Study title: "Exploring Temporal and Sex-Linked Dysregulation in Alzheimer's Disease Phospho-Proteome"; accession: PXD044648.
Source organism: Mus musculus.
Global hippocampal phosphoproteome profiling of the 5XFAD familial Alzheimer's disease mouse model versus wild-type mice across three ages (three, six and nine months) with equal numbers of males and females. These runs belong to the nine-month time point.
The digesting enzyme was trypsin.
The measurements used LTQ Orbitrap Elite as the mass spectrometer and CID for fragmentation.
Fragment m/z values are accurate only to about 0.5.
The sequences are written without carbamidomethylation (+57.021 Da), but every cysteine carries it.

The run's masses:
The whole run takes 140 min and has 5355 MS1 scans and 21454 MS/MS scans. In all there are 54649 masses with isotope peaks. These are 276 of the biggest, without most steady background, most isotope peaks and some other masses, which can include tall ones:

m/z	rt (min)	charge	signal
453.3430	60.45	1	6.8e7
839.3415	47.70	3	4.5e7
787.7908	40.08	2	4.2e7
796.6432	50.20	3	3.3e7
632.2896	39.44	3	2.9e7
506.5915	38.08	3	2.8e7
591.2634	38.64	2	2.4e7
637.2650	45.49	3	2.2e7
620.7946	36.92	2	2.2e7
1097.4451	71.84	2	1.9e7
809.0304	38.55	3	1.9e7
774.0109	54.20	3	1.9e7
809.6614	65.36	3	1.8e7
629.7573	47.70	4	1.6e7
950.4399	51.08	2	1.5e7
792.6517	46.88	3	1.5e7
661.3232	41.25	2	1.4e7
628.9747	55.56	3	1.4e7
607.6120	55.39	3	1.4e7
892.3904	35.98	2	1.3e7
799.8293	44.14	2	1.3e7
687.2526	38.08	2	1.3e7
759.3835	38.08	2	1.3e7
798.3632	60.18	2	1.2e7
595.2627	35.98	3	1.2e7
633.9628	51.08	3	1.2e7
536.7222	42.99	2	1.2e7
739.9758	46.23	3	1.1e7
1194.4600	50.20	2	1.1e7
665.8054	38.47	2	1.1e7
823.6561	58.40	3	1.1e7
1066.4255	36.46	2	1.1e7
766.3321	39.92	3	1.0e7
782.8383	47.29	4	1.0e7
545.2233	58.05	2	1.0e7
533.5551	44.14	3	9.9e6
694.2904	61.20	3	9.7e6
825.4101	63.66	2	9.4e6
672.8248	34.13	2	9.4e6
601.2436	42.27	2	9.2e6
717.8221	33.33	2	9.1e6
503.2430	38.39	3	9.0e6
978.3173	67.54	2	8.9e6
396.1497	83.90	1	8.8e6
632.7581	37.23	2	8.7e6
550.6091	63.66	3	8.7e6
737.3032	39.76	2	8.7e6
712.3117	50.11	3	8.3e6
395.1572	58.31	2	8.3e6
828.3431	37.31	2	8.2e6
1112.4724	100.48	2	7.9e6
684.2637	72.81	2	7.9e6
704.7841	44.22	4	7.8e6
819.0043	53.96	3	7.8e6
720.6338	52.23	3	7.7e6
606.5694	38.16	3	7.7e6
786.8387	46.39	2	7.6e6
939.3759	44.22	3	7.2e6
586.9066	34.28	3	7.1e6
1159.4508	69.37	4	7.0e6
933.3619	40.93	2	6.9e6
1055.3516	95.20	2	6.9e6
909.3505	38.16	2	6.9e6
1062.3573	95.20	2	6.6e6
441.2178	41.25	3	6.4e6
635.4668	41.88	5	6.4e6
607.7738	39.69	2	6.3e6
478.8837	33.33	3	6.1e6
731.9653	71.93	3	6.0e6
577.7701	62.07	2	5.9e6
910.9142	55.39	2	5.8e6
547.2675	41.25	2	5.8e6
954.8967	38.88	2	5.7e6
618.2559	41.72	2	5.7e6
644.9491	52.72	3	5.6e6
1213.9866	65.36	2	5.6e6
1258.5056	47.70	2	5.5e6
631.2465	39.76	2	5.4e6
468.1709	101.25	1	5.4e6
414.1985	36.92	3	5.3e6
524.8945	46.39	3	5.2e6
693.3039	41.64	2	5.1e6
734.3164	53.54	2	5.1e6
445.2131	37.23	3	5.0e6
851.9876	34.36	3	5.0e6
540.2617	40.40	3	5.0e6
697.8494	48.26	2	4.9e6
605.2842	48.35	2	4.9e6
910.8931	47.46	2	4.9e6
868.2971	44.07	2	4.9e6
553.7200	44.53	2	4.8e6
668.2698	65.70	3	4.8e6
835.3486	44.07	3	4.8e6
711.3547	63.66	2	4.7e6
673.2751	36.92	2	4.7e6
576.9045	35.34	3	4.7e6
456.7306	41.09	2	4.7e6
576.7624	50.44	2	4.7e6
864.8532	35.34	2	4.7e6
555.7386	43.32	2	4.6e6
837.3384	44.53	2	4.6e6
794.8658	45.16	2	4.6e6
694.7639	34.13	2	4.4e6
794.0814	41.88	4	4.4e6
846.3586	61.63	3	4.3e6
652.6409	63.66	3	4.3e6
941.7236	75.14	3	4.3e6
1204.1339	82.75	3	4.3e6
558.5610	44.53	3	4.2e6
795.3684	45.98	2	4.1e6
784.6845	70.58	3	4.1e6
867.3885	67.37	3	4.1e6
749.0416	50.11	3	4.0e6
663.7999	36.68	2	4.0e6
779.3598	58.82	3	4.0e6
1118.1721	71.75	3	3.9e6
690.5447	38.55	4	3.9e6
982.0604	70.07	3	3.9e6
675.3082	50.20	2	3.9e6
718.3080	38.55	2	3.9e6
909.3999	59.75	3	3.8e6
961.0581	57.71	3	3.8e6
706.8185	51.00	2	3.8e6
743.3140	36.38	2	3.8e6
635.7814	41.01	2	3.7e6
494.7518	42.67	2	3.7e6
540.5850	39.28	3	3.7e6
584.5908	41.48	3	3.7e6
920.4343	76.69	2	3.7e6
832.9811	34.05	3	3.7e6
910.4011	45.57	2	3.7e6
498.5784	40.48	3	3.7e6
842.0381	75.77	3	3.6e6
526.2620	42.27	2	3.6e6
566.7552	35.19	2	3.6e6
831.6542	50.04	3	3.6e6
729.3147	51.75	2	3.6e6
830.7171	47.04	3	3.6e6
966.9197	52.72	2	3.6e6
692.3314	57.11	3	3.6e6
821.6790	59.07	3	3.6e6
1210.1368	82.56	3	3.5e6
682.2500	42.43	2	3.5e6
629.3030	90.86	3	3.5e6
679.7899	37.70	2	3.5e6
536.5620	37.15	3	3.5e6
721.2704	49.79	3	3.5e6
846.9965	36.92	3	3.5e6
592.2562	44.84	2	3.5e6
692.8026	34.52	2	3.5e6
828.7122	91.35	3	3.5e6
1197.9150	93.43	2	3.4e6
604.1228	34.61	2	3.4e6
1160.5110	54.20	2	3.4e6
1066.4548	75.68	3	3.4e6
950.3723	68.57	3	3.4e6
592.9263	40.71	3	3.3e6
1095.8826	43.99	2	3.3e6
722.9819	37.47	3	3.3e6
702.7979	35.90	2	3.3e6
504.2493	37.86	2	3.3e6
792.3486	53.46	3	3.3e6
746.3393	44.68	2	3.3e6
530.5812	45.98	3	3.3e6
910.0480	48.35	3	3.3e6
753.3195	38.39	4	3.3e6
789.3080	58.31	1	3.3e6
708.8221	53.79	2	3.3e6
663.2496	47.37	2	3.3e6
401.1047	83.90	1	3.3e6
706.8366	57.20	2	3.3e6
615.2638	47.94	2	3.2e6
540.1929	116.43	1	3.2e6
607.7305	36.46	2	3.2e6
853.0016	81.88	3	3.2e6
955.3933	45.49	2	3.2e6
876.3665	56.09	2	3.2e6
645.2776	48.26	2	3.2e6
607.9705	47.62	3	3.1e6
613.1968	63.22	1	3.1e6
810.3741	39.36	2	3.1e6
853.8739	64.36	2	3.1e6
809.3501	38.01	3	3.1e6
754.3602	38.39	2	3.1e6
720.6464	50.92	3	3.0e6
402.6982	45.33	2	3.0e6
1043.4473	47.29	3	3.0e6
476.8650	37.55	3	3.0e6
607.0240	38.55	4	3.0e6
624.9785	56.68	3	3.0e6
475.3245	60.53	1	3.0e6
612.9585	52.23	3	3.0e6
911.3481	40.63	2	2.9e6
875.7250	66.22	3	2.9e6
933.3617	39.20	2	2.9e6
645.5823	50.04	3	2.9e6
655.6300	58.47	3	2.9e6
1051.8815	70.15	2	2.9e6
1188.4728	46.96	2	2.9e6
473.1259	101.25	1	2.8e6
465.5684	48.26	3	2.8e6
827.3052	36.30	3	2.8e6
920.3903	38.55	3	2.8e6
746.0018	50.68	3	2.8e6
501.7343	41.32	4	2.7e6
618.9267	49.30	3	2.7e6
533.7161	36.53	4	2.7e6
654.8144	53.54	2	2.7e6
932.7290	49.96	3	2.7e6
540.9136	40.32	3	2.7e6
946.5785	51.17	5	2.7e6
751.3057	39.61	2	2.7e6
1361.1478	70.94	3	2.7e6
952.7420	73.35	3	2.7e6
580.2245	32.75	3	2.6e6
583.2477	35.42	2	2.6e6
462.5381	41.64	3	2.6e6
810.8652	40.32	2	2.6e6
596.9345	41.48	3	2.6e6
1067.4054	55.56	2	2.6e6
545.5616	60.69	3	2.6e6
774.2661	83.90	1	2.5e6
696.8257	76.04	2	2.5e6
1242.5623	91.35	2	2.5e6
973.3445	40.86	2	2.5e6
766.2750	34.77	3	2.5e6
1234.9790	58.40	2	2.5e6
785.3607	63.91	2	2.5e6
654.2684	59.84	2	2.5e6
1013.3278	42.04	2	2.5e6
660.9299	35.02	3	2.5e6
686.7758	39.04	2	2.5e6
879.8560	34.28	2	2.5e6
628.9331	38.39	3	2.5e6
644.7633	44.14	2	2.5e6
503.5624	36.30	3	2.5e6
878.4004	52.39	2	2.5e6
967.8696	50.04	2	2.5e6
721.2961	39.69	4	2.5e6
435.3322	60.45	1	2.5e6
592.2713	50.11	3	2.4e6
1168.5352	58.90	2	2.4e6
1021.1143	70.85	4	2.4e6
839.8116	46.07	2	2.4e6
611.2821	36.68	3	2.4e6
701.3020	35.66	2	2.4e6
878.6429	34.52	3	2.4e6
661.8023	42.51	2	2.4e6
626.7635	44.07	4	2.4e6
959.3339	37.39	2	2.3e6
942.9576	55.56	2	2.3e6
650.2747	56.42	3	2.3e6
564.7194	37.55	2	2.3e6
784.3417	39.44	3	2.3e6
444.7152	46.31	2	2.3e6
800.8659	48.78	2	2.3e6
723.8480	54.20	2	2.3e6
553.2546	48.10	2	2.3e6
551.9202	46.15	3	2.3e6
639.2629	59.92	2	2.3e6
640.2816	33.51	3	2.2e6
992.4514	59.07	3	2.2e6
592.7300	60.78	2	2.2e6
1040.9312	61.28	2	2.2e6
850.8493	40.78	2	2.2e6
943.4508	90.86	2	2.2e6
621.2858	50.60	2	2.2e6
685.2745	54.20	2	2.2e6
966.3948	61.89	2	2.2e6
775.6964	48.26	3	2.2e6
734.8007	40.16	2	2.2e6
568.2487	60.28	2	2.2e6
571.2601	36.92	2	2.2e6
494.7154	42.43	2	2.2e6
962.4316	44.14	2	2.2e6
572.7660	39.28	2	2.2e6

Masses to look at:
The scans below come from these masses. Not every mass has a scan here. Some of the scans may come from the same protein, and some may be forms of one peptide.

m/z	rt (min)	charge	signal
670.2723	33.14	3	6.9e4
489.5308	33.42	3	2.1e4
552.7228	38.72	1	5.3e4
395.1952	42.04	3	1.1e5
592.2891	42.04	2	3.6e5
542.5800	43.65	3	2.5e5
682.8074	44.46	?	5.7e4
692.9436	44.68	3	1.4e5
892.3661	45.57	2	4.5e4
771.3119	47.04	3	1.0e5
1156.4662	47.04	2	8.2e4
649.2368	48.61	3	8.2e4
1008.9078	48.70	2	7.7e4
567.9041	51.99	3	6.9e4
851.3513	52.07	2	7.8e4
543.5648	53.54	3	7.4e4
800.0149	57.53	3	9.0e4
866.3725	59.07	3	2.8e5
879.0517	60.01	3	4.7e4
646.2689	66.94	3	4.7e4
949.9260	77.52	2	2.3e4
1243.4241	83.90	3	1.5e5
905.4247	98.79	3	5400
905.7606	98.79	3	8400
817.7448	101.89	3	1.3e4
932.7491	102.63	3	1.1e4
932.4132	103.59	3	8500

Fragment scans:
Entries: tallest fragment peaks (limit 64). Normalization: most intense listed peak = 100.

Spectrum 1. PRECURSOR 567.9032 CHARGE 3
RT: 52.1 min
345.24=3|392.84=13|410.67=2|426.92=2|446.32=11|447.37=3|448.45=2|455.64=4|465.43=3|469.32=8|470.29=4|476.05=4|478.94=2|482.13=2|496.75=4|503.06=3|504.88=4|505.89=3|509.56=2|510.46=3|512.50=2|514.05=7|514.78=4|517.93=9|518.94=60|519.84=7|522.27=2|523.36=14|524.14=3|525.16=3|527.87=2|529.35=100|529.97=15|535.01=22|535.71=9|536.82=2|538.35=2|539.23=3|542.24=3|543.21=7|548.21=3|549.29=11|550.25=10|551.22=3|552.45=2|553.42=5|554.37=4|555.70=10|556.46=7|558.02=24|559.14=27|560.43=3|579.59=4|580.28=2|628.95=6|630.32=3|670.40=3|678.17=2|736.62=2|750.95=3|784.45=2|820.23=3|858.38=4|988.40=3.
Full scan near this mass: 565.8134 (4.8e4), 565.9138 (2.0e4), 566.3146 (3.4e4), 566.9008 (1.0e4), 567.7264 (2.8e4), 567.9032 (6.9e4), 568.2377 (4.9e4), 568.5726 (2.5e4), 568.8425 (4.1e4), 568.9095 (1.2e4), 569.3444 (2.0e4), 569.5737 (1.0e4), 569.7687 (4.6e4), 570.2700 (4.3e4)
Assignments: y3 345.24, y4 446.32, y8 784.45, y8^2 392.84, b8-H3PO4 820.23, b8-H3PO4^2 410.67, b11-H3PO4^2 523.36, y15^3 or a5 549.29, b5-H2O or y5 559.14, parent-H3PO4^3 535.71, y4+i 447.37
Candidates, best first:
* GSHS(ph)QSSS(ph)PGALTLGR (confidence 0.35)
* GSHSQS(ph)SS(ph)PGALTLGR (confidence 0.30)
* GS(ph)HSQSSS(ph)PGALTLGR (confidence 0.15)
* GSHSQSS(ph)S(ph)PGALTLGR (confidence 0.10)
Source protein: Synapsin-1 (Syn1, O88935)

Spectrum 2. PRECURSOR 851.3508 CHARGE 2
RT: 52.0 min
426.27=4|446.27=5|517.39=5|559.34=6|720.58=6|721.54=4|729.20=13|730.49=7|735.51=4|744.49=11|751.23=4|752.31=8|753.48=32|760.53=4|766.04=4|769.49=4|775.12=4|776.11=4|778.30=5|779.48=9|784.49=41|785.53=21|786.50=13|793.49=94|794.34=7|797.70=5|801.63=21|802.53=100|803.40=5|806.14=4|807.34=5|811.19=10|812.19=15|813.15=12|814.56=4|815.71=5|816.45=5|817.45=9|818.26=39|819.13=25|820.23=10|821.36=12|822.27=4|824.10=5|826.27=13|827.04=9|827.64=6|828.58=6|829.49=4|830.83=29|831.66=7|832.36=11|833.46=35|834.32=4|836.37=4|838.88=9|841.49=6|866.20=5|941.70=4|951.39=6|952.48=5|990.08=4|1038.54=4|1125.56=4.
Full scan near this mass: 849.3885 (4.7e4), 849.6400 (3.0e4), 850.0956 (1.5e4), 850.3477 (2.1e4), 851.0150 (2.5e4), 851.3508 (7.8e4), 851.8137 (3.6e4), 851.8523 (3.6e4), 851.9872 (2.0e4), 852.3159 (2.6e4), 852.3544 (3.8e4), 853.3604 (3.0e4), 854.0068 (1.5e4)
Assignments: y4 446.27, y5 559.34, y8 784.49, y9 951.39, y10 1038.54, y11 1125.56, y14^2 779.48, b7 751.23, parent-H3PO4^2 802.53, y8+i 785.53
Candidates, best first:
* GSHS(ph)QSSS(ph)PGALTLGR (confidence 0.70)
* GS(ph)HSQSSS(ph)PGALTLGR (confidence 0.10)
* GSHSQS(ph)SS(ph)PGALTLGR (confidence 0.10)
Source protein: Synapsin-1 (Syn1, O88935)

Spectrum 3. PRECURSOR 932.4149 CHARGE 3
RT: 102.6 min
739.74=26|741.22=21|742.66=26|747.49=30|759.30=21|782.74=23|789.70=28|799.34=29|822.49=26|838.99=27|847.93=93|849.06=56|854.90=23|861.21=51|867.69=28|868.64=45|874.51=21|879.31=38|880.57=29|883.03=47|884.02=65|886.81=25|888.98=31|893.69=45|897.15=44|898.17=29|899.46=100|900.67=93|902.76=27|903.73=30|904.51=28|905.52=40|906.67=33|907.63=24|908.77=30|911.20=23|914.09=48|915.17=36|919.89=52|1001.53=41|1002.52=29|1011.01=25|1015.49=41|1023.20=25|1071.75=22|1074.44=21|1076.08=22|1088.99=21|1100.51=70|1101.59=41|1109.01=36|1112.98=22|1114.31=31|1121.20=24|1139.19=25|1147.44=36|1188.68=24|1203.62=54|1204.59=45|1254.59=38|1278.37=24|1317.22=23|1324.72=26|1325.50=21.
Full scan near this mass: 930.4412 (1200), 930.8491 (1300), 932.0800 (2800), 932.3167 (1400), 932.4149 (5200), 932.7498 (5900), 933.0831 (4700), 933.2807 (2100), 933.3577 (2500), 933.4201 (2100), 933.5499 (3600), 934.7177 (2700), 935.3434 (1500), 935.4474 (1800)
Assignments: y6 759.30, y8 1001.53, y9 1100.51, y15^2 880.57, b15^2 847.93, b20^2 1147.44, b21^2 1203.62, y18-H3PO4^2 1023.20, b23^2 or y11-NH3 1324.72, parent-H3PO4^3 899.46, y8+i 1002.52, y9+i 1101.59
Candidates, best first:
* LS(ph)NGSIDS(ph)TDDTSQIVELQELLEK picked at isotope +1 (confidence 0.10)
* LSNGS(ph)IDS(ph)TDDTSQIVELQELLEK picked at isotope +1 (confidence 0.10)
* LS(ph)NGS(ph)IDSTDDTSQIVELQELLEK picked at isotope +1 (confidence 0.10)
* LSN(deam)GSIDSTDDT(ph)S(ph)QIVELQELLEK (confidence 0.10)
Source protein: Liprin-alpha-2 (Ppfia2, Q8BSS9), if the peptide is right

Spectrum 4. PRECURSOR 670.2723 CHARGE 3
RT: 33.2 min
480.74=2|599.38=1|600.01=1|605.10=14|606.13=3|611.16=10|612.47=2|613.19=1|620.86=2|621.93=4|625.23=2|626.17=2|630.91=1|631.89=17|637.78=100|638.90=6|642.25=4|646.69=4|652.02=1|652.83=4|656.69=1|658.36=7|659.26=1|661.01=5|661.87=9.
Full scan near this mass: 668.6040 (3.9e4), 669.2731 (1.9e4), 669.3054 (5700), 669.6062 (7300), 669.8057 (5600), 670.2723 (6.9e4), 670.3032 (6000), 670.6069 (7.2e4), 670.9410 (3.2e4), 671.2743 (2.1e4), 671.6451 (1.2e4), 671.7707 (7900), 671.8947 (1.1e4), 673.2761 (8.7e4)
Assignments: y10^2 642.25, a6 611.16, parent-H3PO4^3 637.78
Candidates, best first:
* GGS(ph)GYHSRS(ph)PTRQESSR (confidence 0.30)
* GGSGYHS(ph)RS(ph)PTRQESSR (confidence 0.20)
* GGSGY(ph)HSRS(ph)PTRQESSR (confidence 0.05)
* GGS(ph)GYHS(ph)RSPTRQESSR (confidence 0.05)
Source protein: Serine/arginine repetitive matrix protein 2 (Srrm2, Q8BTI8), if the peptide is right

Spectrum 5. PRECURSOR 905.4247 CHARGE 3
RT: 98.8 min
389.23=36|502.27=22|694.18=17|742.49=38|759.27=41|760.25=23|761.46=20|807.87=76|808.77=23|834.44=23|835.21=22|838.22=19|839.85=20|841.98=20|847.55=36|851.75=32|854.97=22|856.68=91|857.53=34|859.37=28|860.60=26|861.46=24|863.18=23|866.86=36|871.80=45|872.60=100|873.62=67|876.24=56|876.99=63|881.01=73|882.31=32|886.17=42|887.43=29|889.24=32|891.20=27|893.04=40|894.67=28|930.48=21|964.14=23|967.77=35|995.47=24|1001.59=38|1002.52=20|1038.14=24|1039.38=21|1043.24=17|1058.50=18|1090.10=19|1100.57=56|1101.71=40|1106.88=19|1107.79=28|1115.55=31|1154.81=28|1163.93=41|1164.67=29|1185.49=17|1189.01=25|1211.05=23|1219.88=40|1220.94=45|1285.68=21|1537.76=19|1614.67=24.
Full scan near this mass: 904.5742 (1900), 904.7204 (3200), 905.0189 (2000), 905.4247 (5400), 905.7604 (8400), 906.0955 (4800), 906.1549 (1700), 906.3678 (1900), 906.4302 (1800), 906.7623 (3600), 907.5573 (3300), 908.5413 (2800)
Assignments: y3 389.23, y4 502.27, y8 1001.59, y9 1100.57, b11 1185.49, b15 1614.67, b15^2 807.87, b20^2 1106.88, b21^2 1163.93, b22^2 1219.88, b14-H2O^2 742.49, b22-H2O^2 1211.05, y6 or b15-H3PO4^2 759.27, y8+i 1002.52, y9+i 1101.71
Candidates, best first:
* LSNGS(ph)IDSTDDTSQIVELQELLEK (confidence 0.35)
* LS(ph)NGSIDSTDDTSQIVELQELLEK (confidence 0.25)
* LSNGSIDS(ph)TDDTSQIVELQELLEK (confidence 0.15)
* LSNGSIDSTDDTS(ph)QIVELQELLEK (confidence 0.05)
Source protein: Liprin-alpha-2 (Ppfia2, Q8BSS9)

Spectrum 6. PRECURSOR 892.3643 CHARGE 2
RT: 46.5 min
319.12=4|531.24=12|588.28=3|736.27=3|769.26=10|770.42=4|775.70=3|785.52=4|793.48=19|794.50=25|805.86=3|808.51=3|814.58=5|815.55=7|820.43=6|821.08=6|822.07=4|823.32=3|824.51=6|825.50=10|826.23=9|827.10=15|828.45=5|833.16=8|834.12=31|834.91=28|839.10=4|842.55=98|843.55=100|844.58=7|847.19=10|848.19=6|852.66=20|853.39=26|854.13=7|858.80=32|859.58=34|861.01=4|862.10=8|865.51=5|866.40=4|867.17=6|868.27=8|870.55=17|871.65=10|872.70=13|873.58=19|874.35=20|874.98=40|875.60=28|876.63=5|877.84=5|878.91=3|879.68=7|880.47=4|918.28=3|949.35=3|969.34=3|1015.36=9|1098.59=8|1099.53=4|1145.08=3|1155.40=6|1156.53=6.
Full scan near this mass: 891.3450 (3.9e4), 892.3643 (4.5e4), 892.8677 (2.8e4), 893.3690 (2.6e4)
Assignments: y3 319.12, y5 531.24, y7 769.26, y8 868.27, y9 969.34, y10 1098.59, b8 1015.36, b5-H3PO4 588.28, b10-H3PO4 1155.40, parent-H3PO4^2 843.55, y10+i 1099.53, b10-H3PO4+i 1156.53
Candidates, best first:
* YKNS(ph)LETVGT(ph)PDSGR (confidence 0.85)
Source protein: Synaptotagmin-7 (Syt7, Q9R0N7)

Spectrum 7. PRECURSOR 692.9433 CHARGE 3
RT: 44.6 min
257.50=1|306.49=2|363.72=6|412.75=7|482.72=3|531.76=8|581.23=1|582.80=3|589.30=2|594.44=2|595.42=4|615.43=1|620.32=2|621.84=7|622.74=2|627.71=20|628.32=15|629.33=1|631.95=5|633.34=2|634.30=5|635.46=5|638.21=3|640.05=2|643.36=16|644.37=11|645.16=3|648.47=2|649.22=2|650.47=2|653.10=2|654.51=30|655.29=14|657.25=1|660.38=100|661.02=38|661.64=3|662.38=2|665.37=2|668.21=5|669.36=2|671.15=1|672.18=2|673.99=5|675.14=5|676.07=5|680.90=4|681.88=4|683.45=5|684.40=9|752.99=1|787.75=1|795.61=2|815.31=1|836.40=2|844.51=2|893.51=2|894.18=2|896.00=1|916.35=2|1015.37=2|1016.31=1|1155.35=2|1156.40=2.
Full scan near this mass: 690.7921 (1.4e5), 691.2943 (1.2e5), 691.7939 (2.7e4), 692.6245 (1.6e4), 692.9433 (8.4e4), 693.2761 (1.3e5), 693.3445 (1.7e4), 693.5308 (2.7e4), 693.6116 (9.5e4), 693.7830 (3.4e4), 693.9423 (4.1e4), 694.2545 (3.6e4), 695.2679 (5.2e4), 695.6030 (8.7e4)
Assignments: y7^2 412.75, y9^2 531.76, y11^2 631.95, y15^2 893.51, b10^2 627.71, y7-H3PO4^2 363.72, y9-H3PO4^2 482.72, y11-H3PO4^2 582.80, b5-H2O 668.21, b12-H3PO4^2 684.40, parent-H3PO4^3 660.38, b5-H2O+i 669.36
Candidates, best first:
* YKNS(ph)LETVGT(ph)PDS(ph)GRGR (confidence 0.80)
Source protein: Synaptotagmin-7 (Syt7, Q9R0N7), if the peptide is right

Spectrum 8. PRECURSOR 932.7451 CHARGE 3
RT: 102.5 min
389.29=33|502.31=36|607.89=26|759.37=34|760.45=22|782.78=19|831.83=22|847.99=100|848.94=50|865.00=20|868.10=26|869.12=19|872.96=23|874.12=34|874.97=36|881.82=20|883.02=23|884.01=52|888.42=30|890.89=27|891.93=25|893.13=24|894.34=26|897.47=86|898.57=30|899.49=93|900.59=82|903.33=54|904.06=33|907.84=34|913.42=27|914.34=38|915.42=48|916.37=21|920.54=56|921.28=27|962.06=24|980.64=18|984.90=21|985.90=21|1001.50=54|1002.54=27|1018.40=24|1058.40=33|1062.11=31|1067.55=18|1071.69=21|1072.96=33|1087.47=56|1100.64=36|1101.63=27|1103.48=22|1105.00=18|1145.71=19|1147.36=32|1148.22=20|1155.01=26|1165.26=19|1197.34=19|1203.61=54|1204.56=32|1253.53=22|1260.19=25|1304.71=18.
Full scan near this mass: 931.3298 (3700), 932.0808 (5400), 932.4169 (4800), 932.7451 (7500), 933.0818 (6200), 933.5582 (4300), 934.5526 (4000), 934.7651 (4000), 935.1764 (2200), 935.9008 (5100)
Assignments: y3 389.29, y4 502.31, y6 759.37, y8 1001.50, y9 1100.64, y15^2 920.54, b15^2 847.99, b16^2 897.47, b18^2 1018.40, b20^2 1147.36, b21^2 1203.61, b22^2 1260.19, b11-H3PO4 1087.47, b16-H2O^2 888.42, b21-H3PO4^2 1155.01, b17^2 or y16-H2O^2 962.06, parent-H3PO4^3 899.49, y8+i 1002.54, y9+i 1101.63
Candidates, best first:
* LSNGS(ph)IDSTDDTS(ph)QIVELQELLEK picked at isotope +2 (confidence 0.20)
* LS(ph)NGSIDSTDDTS(ph)QIVELQELLEK picked at isotope +2 (confidence 0.20)
* LSNGSIDS(ph)TDDTS(ph)QIVELQELLEK picked at isotope +2 (confidence 0.10)
* LSNGS(ph)IDSTDDT(ph)SQIVELQELLEK picked at isotope +2 (confidence 0.05)
Source protein: Liprin-alpha-2 (Ppfia2, Q8BSS9), if the peptide is right

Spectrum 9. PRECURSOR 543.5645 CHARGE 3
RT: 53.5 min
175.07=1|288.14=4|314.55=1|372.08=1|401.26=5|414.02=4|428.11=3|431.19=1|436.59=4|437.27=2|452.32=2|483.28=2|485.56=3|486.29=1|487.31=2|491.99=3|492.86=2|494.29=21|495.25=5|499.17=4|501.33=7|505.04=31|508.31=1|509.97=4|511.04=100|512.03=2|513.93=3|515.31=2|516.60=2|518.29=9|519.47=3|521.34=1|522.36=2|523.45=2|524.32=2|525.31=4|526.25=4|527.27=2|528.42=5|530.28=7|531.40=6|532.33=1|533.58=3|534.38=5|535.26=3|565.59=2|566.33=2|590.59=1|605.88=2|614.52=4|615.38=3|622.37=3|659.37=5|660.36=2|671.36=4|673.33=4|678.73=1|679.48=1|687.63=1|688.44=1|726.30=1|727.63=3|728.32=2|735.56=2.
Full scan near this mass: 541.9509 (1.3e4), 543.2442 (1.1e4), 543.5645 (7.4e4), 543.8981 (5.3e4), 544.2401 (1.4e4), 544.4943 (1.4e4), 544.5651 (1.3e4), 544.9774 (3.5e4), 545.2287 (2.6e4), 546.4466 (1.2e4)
Assignments: y2 288.14, y3 401.26, y4 530.28, y7^2 452.32, b11^2 671.36, b5-H3PO4 499.17, b8-H3PO4^2 436.59, b9-H3PO4^2 501.33, b11-H3PO4^2 622.37, parent-H3PO4^3 511.04
Candidates, best first:
* S(ph)SGREEDEEELLR (confidence 0.65)
* SS(ph)GREEDEEELLR (confidence 0.35)
Source protein: Actin-binding LIM protein 1 (Ablim1, Q8K4G5)

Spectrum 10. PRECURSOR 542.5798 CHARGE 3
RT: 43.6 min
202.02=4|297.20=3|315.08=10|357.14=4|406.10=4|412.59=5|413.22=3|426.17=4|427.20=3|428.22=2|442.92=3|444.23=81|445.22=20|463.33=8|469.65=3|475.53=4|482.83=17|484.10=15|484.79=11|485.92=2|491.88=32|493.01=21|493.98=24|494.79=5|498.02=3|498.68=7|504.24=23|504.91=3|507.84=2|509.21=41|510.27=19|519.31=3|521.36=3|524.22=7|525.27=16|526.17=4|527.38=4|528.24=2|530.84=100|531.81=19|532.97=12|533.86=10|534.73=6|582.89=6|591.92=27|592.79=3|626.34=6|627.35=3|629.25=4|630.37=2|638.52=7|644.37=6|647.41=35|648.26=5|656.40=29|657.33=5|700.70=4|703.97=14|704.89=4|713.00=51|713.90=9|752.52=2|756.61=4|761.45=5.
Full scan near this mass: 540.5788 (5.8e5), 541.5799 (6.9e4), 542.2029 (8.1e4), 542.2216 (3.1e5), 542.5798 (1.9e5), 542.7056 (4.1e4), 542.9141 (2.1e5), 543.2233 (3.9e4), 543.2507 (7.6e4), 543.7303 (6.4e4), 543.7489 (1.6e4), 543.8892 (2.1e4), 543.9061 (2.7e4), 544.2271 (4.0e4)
Assignments: y8^2 463.33, y9^2 491.88, y11^2 591.92, y12^2 656.40, y13^2 713.00, b2 202.02, b3 315.08, b4 444.23, b6 644.37, y6-H3PO4 629.25, y9-H2O^2 482.83, y12-H2O^2 647.41, y13-H2O^2 703.97, b4-H2O 426.17
Candidates, best first:
* NSLETVGTPDS(ph)GRGR (confidence 0.70)
* NSLETVGT(ph)PDSGRGR (confidence 0.25)
Source protein: Synaptotagmin-7 (Syt7, Q9R0N7)

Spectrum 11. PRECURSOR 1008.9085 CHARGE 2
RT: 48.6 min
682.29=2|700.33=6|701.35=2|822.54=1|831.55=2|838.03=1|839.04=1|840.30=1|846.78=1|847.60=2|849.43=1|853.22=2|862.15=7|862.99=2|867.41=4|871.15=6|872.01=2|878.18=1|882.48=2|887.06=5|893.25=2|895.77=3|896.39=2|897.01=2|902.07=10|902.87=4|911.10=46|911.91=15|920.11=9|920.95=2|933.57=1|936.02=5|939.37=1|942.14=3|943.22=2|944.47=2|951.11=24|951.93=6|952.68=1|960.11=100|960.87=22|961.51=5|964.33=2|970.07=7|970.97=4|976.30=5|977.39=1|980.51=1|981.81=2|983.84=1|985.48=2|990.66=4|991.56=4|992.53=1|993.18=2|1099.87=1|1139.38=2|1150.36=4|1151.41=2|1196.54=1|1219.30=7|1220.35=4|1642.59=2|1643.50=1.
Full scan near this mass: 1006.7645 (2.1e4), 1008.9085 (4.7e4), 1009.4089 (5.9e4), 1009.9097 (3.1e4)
Assignments: y6 700.33, y7 867.41, b9 1150.36, b13 1642.59, y8-H3PO4 882.48, b8-H3PO4 939.37, b10-H3PO4 1219.30, b15-H3PO4^2 887.06, parent-H3PO4^2 960.11, y6+i 701.35, b9+i 1151.41, b10-H3PO4+i 1220.35
Candidates, best first:
* SS(ph)RRS(ph)SSELS(ph)PEVVEK (confidence 0.25)
* S(ph)S(ph)RRSSSELS(ph)PEVVEK (confidence 0.20)
* S(ph)SRRS(ph)SSELS(ph)PEVVEK (confidence 0.15)
* SS(ph)RRSS(ph)SELS(ph)PEVVEK (confidence 0.10)
Source protein: Serine/arginine repetitive matrix protein 2 (Srrm2, Q8BTI8), if the peptide is right

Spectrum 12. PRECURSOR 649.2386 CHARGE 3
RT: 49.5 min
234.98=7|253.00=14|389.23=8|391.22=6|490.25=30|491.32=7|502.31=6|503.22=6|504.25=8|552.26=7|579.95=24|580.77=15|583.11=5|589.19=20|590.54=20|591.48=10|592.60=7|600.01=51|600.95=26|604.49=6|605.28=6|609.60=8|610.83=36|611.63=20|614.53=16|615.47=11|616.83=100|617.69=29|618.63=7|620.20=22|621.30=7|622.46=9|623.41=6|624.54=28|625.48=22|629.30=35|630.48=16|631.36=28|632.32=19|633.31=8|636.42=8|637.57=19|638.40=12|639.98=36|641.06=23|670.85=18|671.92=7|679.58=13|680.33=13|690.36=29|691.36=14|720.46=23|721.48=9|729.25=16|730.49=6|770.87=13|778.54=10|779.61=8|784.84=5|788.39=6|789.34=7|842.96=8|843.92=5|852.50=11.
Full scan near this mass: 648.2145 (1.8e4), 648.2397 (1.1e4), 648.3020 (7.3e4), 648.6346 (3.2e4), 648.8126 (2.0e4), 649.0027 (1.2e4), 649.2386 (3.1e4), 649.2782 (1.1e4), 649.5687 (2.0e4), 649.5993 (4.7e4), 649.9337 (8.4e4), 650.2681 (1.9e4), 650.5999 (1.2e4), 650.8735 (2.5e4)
Assignments: y3 391.22, y4 504.25, y9^2 579.95, b6 788.39, b12^2 778.54, b13^2 842.96, b6-H3PO4 690.36, b12-H3PO4^2 729.25, parent-H3PO4^3 616.83, b6-H3PO4+i 691.36
Candidates, best first:
* KTS(ph)FDENDS(ph)EELEDK (confidence 0.60)
* KT(ph)SFDENDS(ph)EELEDK (confidence 0.25)
Source protein: Eukaryotic translation initiation factor 5B (Eif5b, Q05D44)

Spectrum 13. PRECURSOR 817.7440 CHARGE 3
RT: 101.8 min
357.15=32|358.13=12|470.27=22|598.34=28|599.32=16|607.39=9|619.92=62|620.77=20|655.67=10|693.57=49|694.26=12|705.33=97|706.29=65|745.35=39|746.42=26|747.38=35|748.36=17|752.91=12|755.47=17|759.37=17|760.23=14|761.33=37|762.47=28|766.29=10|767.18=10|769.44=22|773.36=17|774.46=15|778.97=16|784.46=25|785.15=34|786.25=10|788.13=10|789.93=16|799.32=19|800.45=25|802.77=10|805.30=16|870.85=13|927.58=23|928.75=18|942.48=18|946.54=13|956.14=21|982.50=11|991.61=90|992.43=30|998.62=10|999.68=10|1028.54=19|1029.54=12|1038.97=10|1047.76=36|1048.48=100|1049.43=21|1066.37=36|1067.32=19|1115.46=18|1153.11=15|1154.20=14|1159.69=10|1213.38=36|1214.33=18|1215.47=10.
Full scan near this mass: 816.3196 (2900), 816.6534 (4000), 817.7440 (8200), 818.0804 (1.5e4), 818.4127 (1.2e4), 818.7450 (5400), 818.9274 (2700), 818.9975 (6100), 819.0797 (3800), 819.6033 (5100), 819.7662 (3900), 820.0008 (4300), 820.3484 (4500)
Assignments: y3 357.15, y4 470.27, y6 598.34, y10 1028.54, y12^2 619.92, y13^2 693.57, b9 1066.37, b10 1213.38, b11^2 655.67, b15^2 870.85, b16^2 927.58, b17^2 956.14, b18^2 991.61, b19^2 1048.48, b21^2 1153.11, b10-H3PO4 1115.46, b18-H3PO4^2 942.48, b18-H2O^2 982.50, b19-H2O^2 1038.97, parent-H3PO4^3 785.15, y10+i 1029.54, b9+i 1067.32, b10+i 1214.33
Candidates, best first:
* VIST(ph)PPT(ph)PIFPISDDIGAIPIK (confidence 0.50)
* VIS(ph)TPPT(ph)PIFPISDDIGAIPIK (confidence 0.25)
* VIS(ph)T(ph)PPTPIFPISDDIGAIPIK (confidence 0.15)
Source protein: Receptor-type tyrosine-protein phosphatase zeta (Ptprz1, B9EKR1)

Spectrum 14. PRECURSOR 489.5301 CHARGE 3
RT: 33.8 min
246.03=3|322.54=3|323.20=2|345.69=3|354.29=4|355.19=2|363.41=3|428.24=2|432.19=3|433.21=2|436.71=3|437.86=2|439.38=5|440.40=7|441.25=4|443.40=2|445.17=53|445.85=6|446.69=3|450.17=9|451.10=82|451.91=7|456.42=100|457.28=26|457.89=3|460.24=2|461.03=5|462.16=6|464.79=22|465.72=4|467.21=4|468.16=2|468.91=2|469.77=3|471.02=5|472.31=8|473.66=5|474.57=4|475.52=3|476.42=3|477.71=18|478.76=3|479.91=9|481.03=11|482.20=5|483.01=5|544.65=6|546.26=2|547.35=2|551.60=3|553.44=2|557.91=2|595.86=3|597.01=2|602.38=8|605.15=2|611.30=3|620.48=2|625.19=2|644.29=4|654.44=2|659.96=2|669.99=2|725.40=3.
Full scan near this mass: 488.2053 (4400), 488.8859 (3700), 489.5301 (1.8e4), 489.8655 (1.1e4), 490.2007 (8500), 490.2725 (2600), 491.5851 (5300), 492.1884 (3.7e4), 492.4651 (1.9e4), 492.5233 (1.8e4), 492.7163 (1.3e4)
Assignments: y4 432.19, y6 644.29, y8^2 450.17, b11-H2O^2 602.38, parent-H3PO4^3 456.42
Candidates, best first:
* QSHSESS(ph)PDGEVK (confidence 0.40)
* QSHSES(ph)SPDGEVK (confidence 0.35)
* QS(ph)HSESSPDGEVK (confidence 0.15)
* QSHS(ph)ESSPDGEVK (confidence 0.10)
Source protein: Serine/arginine repetitive matrix protein 2 (Srrm2, Q8BTI8)

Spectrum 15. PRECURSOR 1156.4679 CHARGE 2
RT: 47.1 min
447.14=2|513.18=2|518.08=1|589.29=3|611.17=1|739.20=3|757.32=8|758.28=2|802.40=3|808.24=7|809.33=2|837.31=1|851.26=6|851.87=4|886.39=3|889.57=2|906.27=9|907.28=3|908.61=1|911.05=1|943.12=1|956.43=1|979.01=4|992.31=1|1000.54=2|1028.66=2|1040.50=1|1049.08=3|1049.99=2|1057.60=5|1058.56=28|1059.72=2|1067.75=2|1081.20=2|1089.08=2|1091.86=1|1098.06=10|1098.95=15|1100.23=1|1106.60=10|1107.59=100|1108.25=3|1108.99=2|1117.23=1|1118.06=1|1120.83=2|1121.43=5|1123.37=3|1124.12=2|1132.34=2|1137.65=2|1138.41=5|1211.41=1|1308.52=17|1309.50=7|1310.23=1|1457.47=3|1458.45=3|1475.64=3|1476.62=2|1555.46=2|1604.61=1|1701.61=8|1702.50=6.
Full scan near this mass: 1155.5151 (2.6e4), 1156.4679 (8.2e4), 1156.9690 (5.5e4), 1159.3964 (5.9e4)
Assignments: y4 447.14, y6 589.29, y8 757.32, y9 886.39, y11 1057.60, y14 1308.52, y15 1475.64, y17 1701.61, y17^2 851.26, b15 1555.46, y15-NH3 1458.45, y17-H3PO4^2 802.40, y20-H3PO4^2 979.01, b6-H3PO4 513.18, b8-H3PO4 739.20, b9-H3PO4 906.27, b15-H3PO4 1457.47, parent-H3PO4^2 1107.59, y8+i 758.28, b9-H3PO4+i 907.28, y14+i 1309.50, y15+i 1476.62, y17+i 1702.50
Candidates, best first:
* ASVAS(ph)DPES(ph)PPGGNEPAAASGQR (confidence 0.90)
* AS(ph)VASDPES(ph)PPGGNEPAAASGQR (confidence 0.05)
Source protein: mRNA cap guanine-N(7) methyltransferase (Rnmt, Q9D0L8)

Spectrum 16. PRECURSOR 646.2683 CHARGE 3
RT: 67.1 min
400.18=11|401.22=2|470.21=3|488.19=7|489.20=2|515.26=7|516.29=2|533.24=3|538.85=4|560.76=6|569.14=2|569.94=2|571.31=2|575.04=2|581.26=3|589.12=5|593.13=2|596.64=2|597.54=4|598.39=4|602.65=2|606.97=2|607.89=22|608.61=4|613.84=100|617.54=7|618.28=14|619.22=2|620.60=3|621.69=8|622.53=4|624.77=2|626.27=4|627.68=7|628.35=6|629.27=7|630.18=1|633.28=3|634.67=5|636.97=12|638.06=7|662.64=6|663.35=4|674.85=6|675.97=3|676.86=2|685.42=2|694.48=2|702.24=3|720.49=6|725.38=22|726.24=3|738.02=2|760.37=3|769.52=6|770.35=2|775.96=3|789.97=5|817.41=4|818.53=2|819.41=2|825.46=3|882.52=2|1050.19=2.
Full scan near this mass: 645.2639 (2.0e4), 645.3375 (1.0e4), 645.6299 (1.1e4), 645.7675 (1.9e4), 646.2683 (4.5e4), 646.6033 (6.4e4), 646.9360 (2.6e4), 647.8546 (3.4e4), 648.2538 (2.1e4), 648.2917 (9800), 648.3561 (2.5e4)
Assignments: y3 400.18, y4 515.26, y5 628.35, y9^2 560.76, y10^2 618.28, y11^2 674.85, y12^2 725.38, y13^2 789.97, y14^2 825.46, b5 488.19, b7 702.24, b8 817.41, b5-H2O 470.21, parent-H3PO4^3 613.84, y3+i 401.22, b5+i 489.20, y4+i 516.29, b8+i 818.53
Candidates, best first:
* SSLAETLDS(ph)T(ph)GSLDPQR (confidence 0.60)
* SSLAETLDS(ph)TGS(ph)LDPQR (confidence 0.35)
* SSLAETLDST(ph)GS(ph)LDPQR (confidence 0.05)
Source protein: Solute carrier family 23 member 2 (Slc23a2, Q9EPR4)

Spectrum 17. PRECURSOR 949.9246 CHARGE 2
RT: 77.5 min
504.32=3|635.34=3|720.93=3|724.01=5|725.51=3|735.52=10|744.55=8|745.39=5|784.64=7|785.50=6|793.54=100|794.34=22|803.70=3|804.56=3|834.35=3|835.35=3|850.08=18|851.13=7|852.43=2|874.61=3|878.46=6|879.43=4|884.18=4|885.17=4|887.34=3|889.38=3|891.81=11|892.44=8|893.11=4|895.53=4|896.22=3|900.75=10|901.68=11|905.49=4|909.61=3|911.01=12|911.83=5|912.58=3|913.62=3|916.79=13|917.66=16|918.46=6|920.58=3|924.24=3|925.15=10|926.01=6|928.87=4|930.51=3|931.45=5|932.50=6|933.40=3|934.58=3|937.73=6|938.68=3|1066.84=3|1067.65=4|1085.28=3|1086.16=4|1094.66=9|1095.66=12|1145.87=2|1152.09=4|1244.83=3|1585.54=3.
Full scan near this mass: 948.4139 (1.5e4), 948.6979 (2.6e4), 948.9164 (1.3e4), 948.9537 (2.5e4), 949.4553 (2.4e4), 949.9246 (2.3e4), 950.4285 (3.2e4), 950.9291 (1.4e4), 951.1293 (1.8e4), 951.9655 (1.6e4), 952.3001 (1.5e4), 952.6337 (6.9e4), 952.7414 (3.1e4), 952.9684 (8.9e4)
Assignments: y4 504.32, y5 635.34, y13 1585.54, y13^2 793.54, y14^2 850.08, b8-H2O 889.38, b9-H3PO4 924.24, parent-H3PO4^2 900.75
Candidates, best first:
* SLLPNSS(ph)QDELMEVEK (confidence 0.45)
* SLLPNS(ph)SQDELMEVEK (confidence 0.45)
Source protein: Serine/arginine repetitive matrix protein 2 (Srrm2, Q8BTI8)

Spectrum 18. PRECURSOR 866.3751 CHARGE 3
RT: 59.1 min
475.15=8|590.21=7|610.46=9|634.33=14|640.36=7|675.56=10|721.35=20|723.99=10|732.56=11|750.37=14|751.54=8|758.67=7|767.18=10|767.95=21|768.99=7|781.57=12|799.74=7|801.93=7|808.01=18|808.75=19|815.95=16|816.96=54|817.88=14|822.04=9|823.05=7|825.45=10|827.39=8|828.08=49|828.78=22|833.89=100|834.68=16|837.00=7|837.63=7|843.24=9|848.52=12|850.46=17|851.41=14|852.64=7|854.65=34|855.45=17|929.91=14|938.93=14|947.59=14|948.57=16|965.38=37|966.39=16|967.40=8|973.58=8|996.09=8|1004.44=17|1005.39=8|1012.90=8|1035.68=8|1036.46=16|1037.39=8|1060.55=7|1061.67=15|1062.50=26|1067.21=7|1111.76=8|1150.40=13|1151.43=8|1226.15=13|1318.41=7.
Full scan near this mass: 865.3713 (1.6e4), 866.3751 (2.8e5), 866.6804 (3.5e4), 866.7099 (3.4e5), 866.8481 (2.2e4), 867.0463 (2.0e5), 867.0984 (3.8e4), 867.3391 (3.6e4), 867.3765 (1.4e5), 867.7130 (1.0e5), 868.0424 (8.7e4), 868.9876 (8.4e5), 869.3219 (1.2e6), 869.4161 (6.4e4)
Assignments: y6 634.33, y7 721.35, y8 850.46, y9 965.38, y10 1036.46, y12^2 640.36, y16^2 854.65, y18^2 996.09, y21^3 799.74, b11 1318.41, b14^2 816.96, b16^2 938.93, b22^2 1226.15, b5-NH3 590.21, b13-H3PO4^2 732.56, b14-H3PO4^2 767.95, b14-H2O^2 808.01, b15-H3PO4^2 825.45, b16-H2O^2 929.91, b19-H2O^2 1060.55, y11 or y21-H3PO4^2 1150.40, parent-H3PO4^3 833.89, y9+i 966.39, y10+i 1037.39
Candidates, best first:
* ISENYS(ph)DKSDVENADESSSSILK (confidence 0.50)
* IS(ph)ENYSDKSDVENADESSSSILK (confidence 0.35)
* ISENYSDKS(ph)DVENADESSSSILK (confidence 0.10)
Source protein: Anion exchange protein (Slc4a4, E9Q8N8)

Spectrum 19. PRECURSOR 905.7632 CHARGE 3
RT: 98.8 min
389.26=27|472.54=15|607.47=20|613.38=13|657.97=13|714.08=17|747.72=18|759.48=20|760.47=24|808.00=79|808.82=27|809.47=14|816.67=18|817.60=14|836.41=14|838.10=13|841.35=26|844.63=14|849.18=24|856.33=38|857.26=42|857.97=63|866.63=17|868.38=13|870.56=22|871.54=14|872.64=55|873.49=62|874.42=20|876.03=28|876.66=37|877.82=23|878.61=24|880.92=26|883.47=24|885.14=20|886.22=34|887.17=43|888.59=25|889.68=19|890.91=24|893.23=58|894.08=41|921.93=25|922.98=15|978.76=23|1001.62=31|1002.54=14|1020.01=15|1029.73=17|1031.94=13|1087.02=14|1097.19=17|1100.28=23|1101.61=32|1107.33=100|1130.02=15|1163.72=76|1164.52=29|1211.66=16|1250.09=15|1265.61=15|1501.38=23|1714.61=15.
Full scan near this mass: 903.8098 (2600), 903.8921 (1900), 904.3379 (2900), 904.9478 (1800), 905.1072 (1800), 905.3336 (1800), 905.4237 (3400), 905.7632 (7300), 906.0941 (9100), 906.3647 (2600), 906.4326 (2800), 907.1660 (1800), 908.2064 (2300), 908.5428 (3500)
Assignments: y3 389.26, y6 759.48, y7 872.64, y8 1001.62, y10^2 607.47, y15^2 880.92, y18^2 1031.94, b16 1714.61, b16^2 857.97, b20^2 1107.33, y5-H2O 613.38, b16-H2O^2 849.18, b22-H2O^2 1211.66, parent-H3PO4^3 873.49, y8+i 1002.54
Candidates, best first:
* LSN(deam)GS(ph)IDSTDDTSQIVELQELLEK (confidence 0.25)
* LS(ph)NGSIDSTDDTSQIVELQELLEK picked at isotope +1 (confidence 0.25)
* LSNGS(ph)IDSTDDTSQIVELQELLEK picked at isotope +1 (confidence 0.20)
* LSNGS(ph)IDSTDDTSQ(deam)IVELQELLEK (confidence 0.10)
Source protein: Liprin-alpha-2 (Ppfia2, Q8BSS9), if the peptide is right

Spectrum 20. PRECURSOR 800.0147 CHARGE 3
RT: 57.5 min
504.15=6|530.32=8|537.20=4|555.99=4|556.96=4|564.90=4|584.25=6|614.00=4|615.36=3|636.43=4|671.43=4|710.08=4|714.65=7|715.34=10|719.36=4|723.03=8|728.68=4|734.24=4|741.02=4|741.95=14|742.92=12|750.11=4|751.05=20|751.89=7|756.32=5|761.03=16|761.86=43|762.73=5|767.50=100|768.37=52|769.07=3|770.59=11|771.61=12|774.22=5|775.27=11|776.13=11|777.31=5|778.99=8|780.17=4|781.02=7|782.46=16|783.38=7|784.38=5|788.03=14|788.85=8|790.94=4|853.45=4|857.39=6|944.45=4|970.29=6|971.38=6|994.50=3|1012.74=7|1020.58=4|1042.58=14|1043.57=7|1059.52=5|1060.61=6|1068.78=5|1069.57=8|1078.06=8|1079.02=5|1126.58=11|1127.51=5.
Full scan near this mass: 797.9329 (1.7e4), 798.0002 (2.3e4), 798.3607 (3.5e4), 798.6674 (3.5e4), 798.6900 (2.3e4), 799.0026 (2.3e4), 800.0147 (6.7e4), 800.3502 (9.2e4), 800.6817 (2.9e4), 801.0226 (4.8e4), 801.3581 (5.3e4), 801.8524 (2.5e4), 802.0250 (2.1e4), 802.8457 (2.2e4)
Assignments: y13^2 771.61, y18^2 1042.58, b15^2 775.27, b21^2 1126.58, parent-H3PO4^3 767.50
Candidates, best first:
* AAGDTVVIENSDIS(ph)PEMESPEK (confidence 0.30)
* AAGDTVVIENSDISPEMES(ph)PEK (confidence 0.05)
Source protein: Kinectin (Ktn1, Q61595), if the peptide is right

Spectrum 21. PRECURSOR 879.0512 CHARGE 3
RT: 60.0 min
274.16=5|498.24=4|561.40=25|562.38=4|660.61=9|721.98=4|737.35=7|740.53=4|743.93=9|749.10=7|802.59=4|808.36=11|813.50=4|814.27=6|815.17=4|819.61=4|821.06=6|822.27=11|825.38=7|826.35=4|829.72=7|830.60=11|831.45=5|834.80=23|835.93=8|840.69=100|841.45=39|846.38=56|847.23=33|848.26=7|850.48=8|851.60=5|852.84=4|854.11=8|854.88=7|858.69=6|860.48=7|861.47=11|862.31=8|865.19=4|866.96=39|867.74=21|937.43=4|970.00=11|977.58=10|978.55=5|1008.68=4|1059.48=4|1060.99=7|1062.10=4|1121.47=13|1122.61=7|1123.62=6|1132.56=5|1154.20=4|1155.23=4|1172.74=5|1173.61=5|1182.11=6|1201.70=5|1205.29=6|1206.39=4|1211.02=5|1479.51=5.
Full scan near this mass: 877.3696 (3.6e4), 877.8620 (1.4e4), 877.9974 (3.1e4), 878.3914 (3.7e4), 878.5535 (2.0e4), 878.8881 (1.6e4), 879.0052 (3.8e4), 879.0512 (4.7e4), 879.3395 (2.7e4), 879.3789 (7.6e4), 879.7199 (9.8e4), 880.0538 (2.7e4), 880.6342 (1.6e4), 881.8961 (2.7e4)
Assignments: y2 274.16, y6 737.35, y8 937.43, y10 1121.47, y10^2 561.40, y12^2 660.61, y13^2 743.93, y17^2 977.58, y18^2 1060.99, y20^2 1154.20, y22-H3PO4^2 1205.29, y22-H2O^3 830.60, b5-NH3 498.24, b15-H2O^2 840.69, b22-H3PO4^2 1182.11, parent-H3PO4^3 846.38, y10+i 1122.61
Candidates, best first:
* QSLGES(ph)PRTLS(ph)PTPSAEGYQDVR (confidence 0.80)
* QSLGES(ph)PRTLSPT(ph)PSAEGYQDVR (confidence 0.10)
Source protein: Actin-binding LIM protein 1 (Ablim1, Q8K4G5)

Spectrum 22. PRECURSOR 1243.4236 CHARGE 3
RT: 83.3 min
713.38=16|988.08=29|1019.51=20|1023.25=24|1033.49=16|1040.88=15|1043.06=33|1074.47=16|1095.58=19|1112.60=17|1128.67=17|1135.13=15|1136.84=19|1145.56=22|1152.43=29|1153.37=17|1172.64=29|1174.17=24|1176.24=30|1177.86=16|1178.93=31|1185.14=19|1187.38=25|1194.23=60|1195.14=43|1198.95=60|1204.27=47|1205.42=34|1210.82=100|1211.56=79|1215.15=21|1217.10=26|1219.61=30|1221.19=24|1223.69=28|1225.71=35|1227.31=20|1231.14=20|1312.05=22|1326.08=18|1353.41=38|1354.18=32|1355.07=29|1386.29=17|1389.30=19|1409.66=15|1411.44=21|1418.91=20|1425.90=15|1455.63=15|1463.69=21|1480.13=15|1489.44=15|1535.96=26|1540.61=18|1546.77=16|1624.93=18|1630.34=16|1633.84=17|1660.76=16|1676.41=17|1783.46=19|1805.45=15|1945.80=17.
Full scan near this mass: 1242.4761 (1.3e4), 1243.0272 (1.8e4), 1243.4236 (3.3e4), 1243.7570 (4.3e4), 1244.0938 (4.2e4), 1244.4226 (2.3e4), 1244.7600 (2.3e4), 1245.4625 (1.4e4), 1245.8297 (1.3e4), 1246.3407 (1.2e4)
Assignments: y8 1023.25, y9 1152.43, y14 1783.46, b10 1227.31, b16 1945.80, b18^2 1095.58, b22^2 1353.41, b27^2 1676.41, b29^2 1805.45, parent-H3PO4^3 1210.82, y9+i 1153.37
Candidates, best first:
* VYS(ph)LPDGTFS(ph)SEEDEEDEEEEEEEEEEEET (confidence 0.15)
* VYS(ph)LPDGTFSS(ph)EEDEEDEEEEEEEEEEEET (confidence 0.10)
* VYSLPDGTFS(ph)S(ph)EEDEEDEEEEEEEEEEEET (confidence 0.10)
* VYS(ph)LPDGT(ph)FSSEEDEEDEEEEEEEEEEEET (confidence 0.05)
Source protein: Eukaryotic translation initiation factor 3 subunit D (Eif3d, O70194), if the peptide is right

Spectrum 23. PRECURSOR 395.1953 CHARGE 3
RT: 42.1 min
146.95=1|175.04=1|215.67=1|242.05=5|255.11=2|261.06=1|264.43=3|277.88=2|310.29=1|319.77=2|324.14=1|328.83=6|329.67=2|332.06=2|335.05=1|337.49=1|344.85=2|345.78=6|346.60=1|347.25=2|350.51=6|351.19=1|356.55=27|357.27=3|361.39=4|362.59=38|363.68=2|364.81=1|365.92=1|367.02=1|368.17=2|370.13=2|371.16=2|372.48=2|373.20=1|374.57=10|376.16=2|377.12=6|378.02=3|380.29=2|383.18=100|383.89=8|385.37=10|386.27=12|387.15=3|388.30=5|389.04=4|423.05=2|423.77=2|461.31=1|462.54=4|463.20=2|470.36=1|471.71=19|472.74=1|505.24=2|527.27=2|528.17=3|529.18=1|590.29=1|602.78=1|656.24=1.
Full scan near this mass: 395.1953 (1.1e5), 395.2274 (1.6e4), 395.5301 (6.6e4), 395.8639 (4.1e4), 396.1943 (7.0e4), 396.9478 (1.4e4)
Assignments: y8^2 471.71, b2 242.05, b6^2 328.83, y7-H3PO4^2 374.57, parent-H3PO4^3 362.59
Candidates, best first:
* KLPTSES(ph)SVR (confidence 0.90)
* KLPTSESS(ph)VR (confidence 0.05)
Source protein: Gap junction gamma-3 protein (Gjc3, Q921C1)

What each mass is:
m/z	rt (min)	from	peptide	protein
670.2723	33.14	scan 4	GGS(ph)GYHSRS(ph)PTRQESSR (only a guess)	Srrm2, if the peptide is right
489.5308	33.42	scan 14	QSHSESS(ph)PDGEVK (site uncertain)	Srrm2
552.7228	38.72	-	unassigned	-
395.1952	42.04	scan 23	KLPTSES(ph)SVR (site uncertain)	Gjc3
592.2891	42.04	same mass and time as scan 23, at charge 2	KLPTSES(ph)SVR (site uncertain)	Gjc3
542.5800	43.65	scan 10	NSLETVGTPDS(ph)GRGR (site uncertain)	Syt7
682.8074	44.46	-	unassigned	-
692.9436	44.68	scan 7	YKNS(ph)LETVGT(ph)PDS(ph)GRGR (uncertain)	Syt7, if the peptide is right
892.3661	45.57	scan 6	YKNS(ph)LETVGT(ph)PDSGR	Syt7
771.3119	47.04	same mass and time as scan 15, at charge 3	ASVAS(ph)DPES(ph)PPGGNEPAAASGQR (site uncertain)	Rnmt
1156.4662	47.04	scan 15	ASVAS(ph)DPES(ph)PPGGNEPAAASGQR (site uncertain)	Rnmt
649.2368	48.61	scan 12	KTS(ph)FDENDS(ph)EELEDK (site uncertain)	Eif5b
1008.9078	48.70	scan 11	SS(ph)RRS(ph)SSELS(ph)PEVVEK (only a guess)	Srrm2, if the peptide is right
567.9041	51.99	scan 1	GSHS(ph)QSSS(ph)PGALTLGR (site uncertain)	Syn1
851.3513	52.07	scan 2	GSHS(ph)QSSS(ph)PGALTLGR (site uncertain)	Syn1
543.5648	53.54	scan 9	S(ph)SGREEDEEELLR (site uncertain)	Ablim1
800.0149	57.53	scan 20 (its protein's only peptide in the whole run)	AAGDTVVIENSDIS(ph)PEMESPEK (only a guess)	Ktn1, if the peptide is right (rests on one peptide)
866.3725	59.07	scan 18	ISENYS(ph)DKSDVENADESSSSILK (site uncertain)	Slc4a4
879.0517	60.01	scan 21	QSLGES(ph)PRTLS(ph)PTPSAEGYQDVR (site uncertain)	Ablim1
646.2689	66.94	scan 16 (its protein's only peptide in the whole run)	SSLAETLDS(ph)T(ph)GSLDPQR (site uncertain)	Slc23a2 (rests on one peptide)
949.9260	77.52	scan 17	SLLPNSS(ph)QDELMEVEK (site uncertain)	Srrm2
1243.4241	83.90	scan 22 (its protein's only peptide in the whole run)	VYS(ph)LPDGTFS(ph)SEEDEEDEEEEEEEEEEEET (only a guess)	Eif3d, if the peptide is right (rests on one peptide)
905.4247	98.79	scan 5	LSNGS(ph)IDSTDDTSQIVELQELLEK (site uncertain)	Ppfia2
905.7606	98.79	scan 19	LSN(deam)GS(ph)IDSTDDTSQIVELQELLEK (only a guess)	Ppfia2, if the peptide is right
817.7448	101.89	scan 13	VIST(ph)PPT(ph)PIFPISDDIGAIPIK (site uncertain)	Ptprz1
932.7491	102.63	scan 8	LSNGS(ph)IDSTDDTS(ph)QIVELQELLEK picked at isotope +2 (only a guess)	Ppfia2, if the peptide is right
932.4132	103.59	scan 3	LS(ph)NGSIDS(ph)TDDTSQIVELQELLEK picked at isotope +1 (only a guess)	Ppfia2, if the peptide is right

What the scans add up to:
- Scans 6 and 10: 2 peptides of Synaptotagmin-7 (Syt7, Q9R0N7). These scans cover residues 49-65 of its 403 residues. Scan 7 may belong here too.
- Scans 9 and 21: 2 peptides of Actin-binding LIM protein 1 (Ablim1, Q8K4G5). These scans cover residues 465-487 and 670-682 of its 861 residues.
- Scans 14 and 17: 2 peptides of Serine/arginine repetitive matrix protein 2 (Srrm2, Q8BTI8). These scans cover residues 845-857 and 1188-1203 of its 2703 residues. Scans 4 and 11 may belong here too.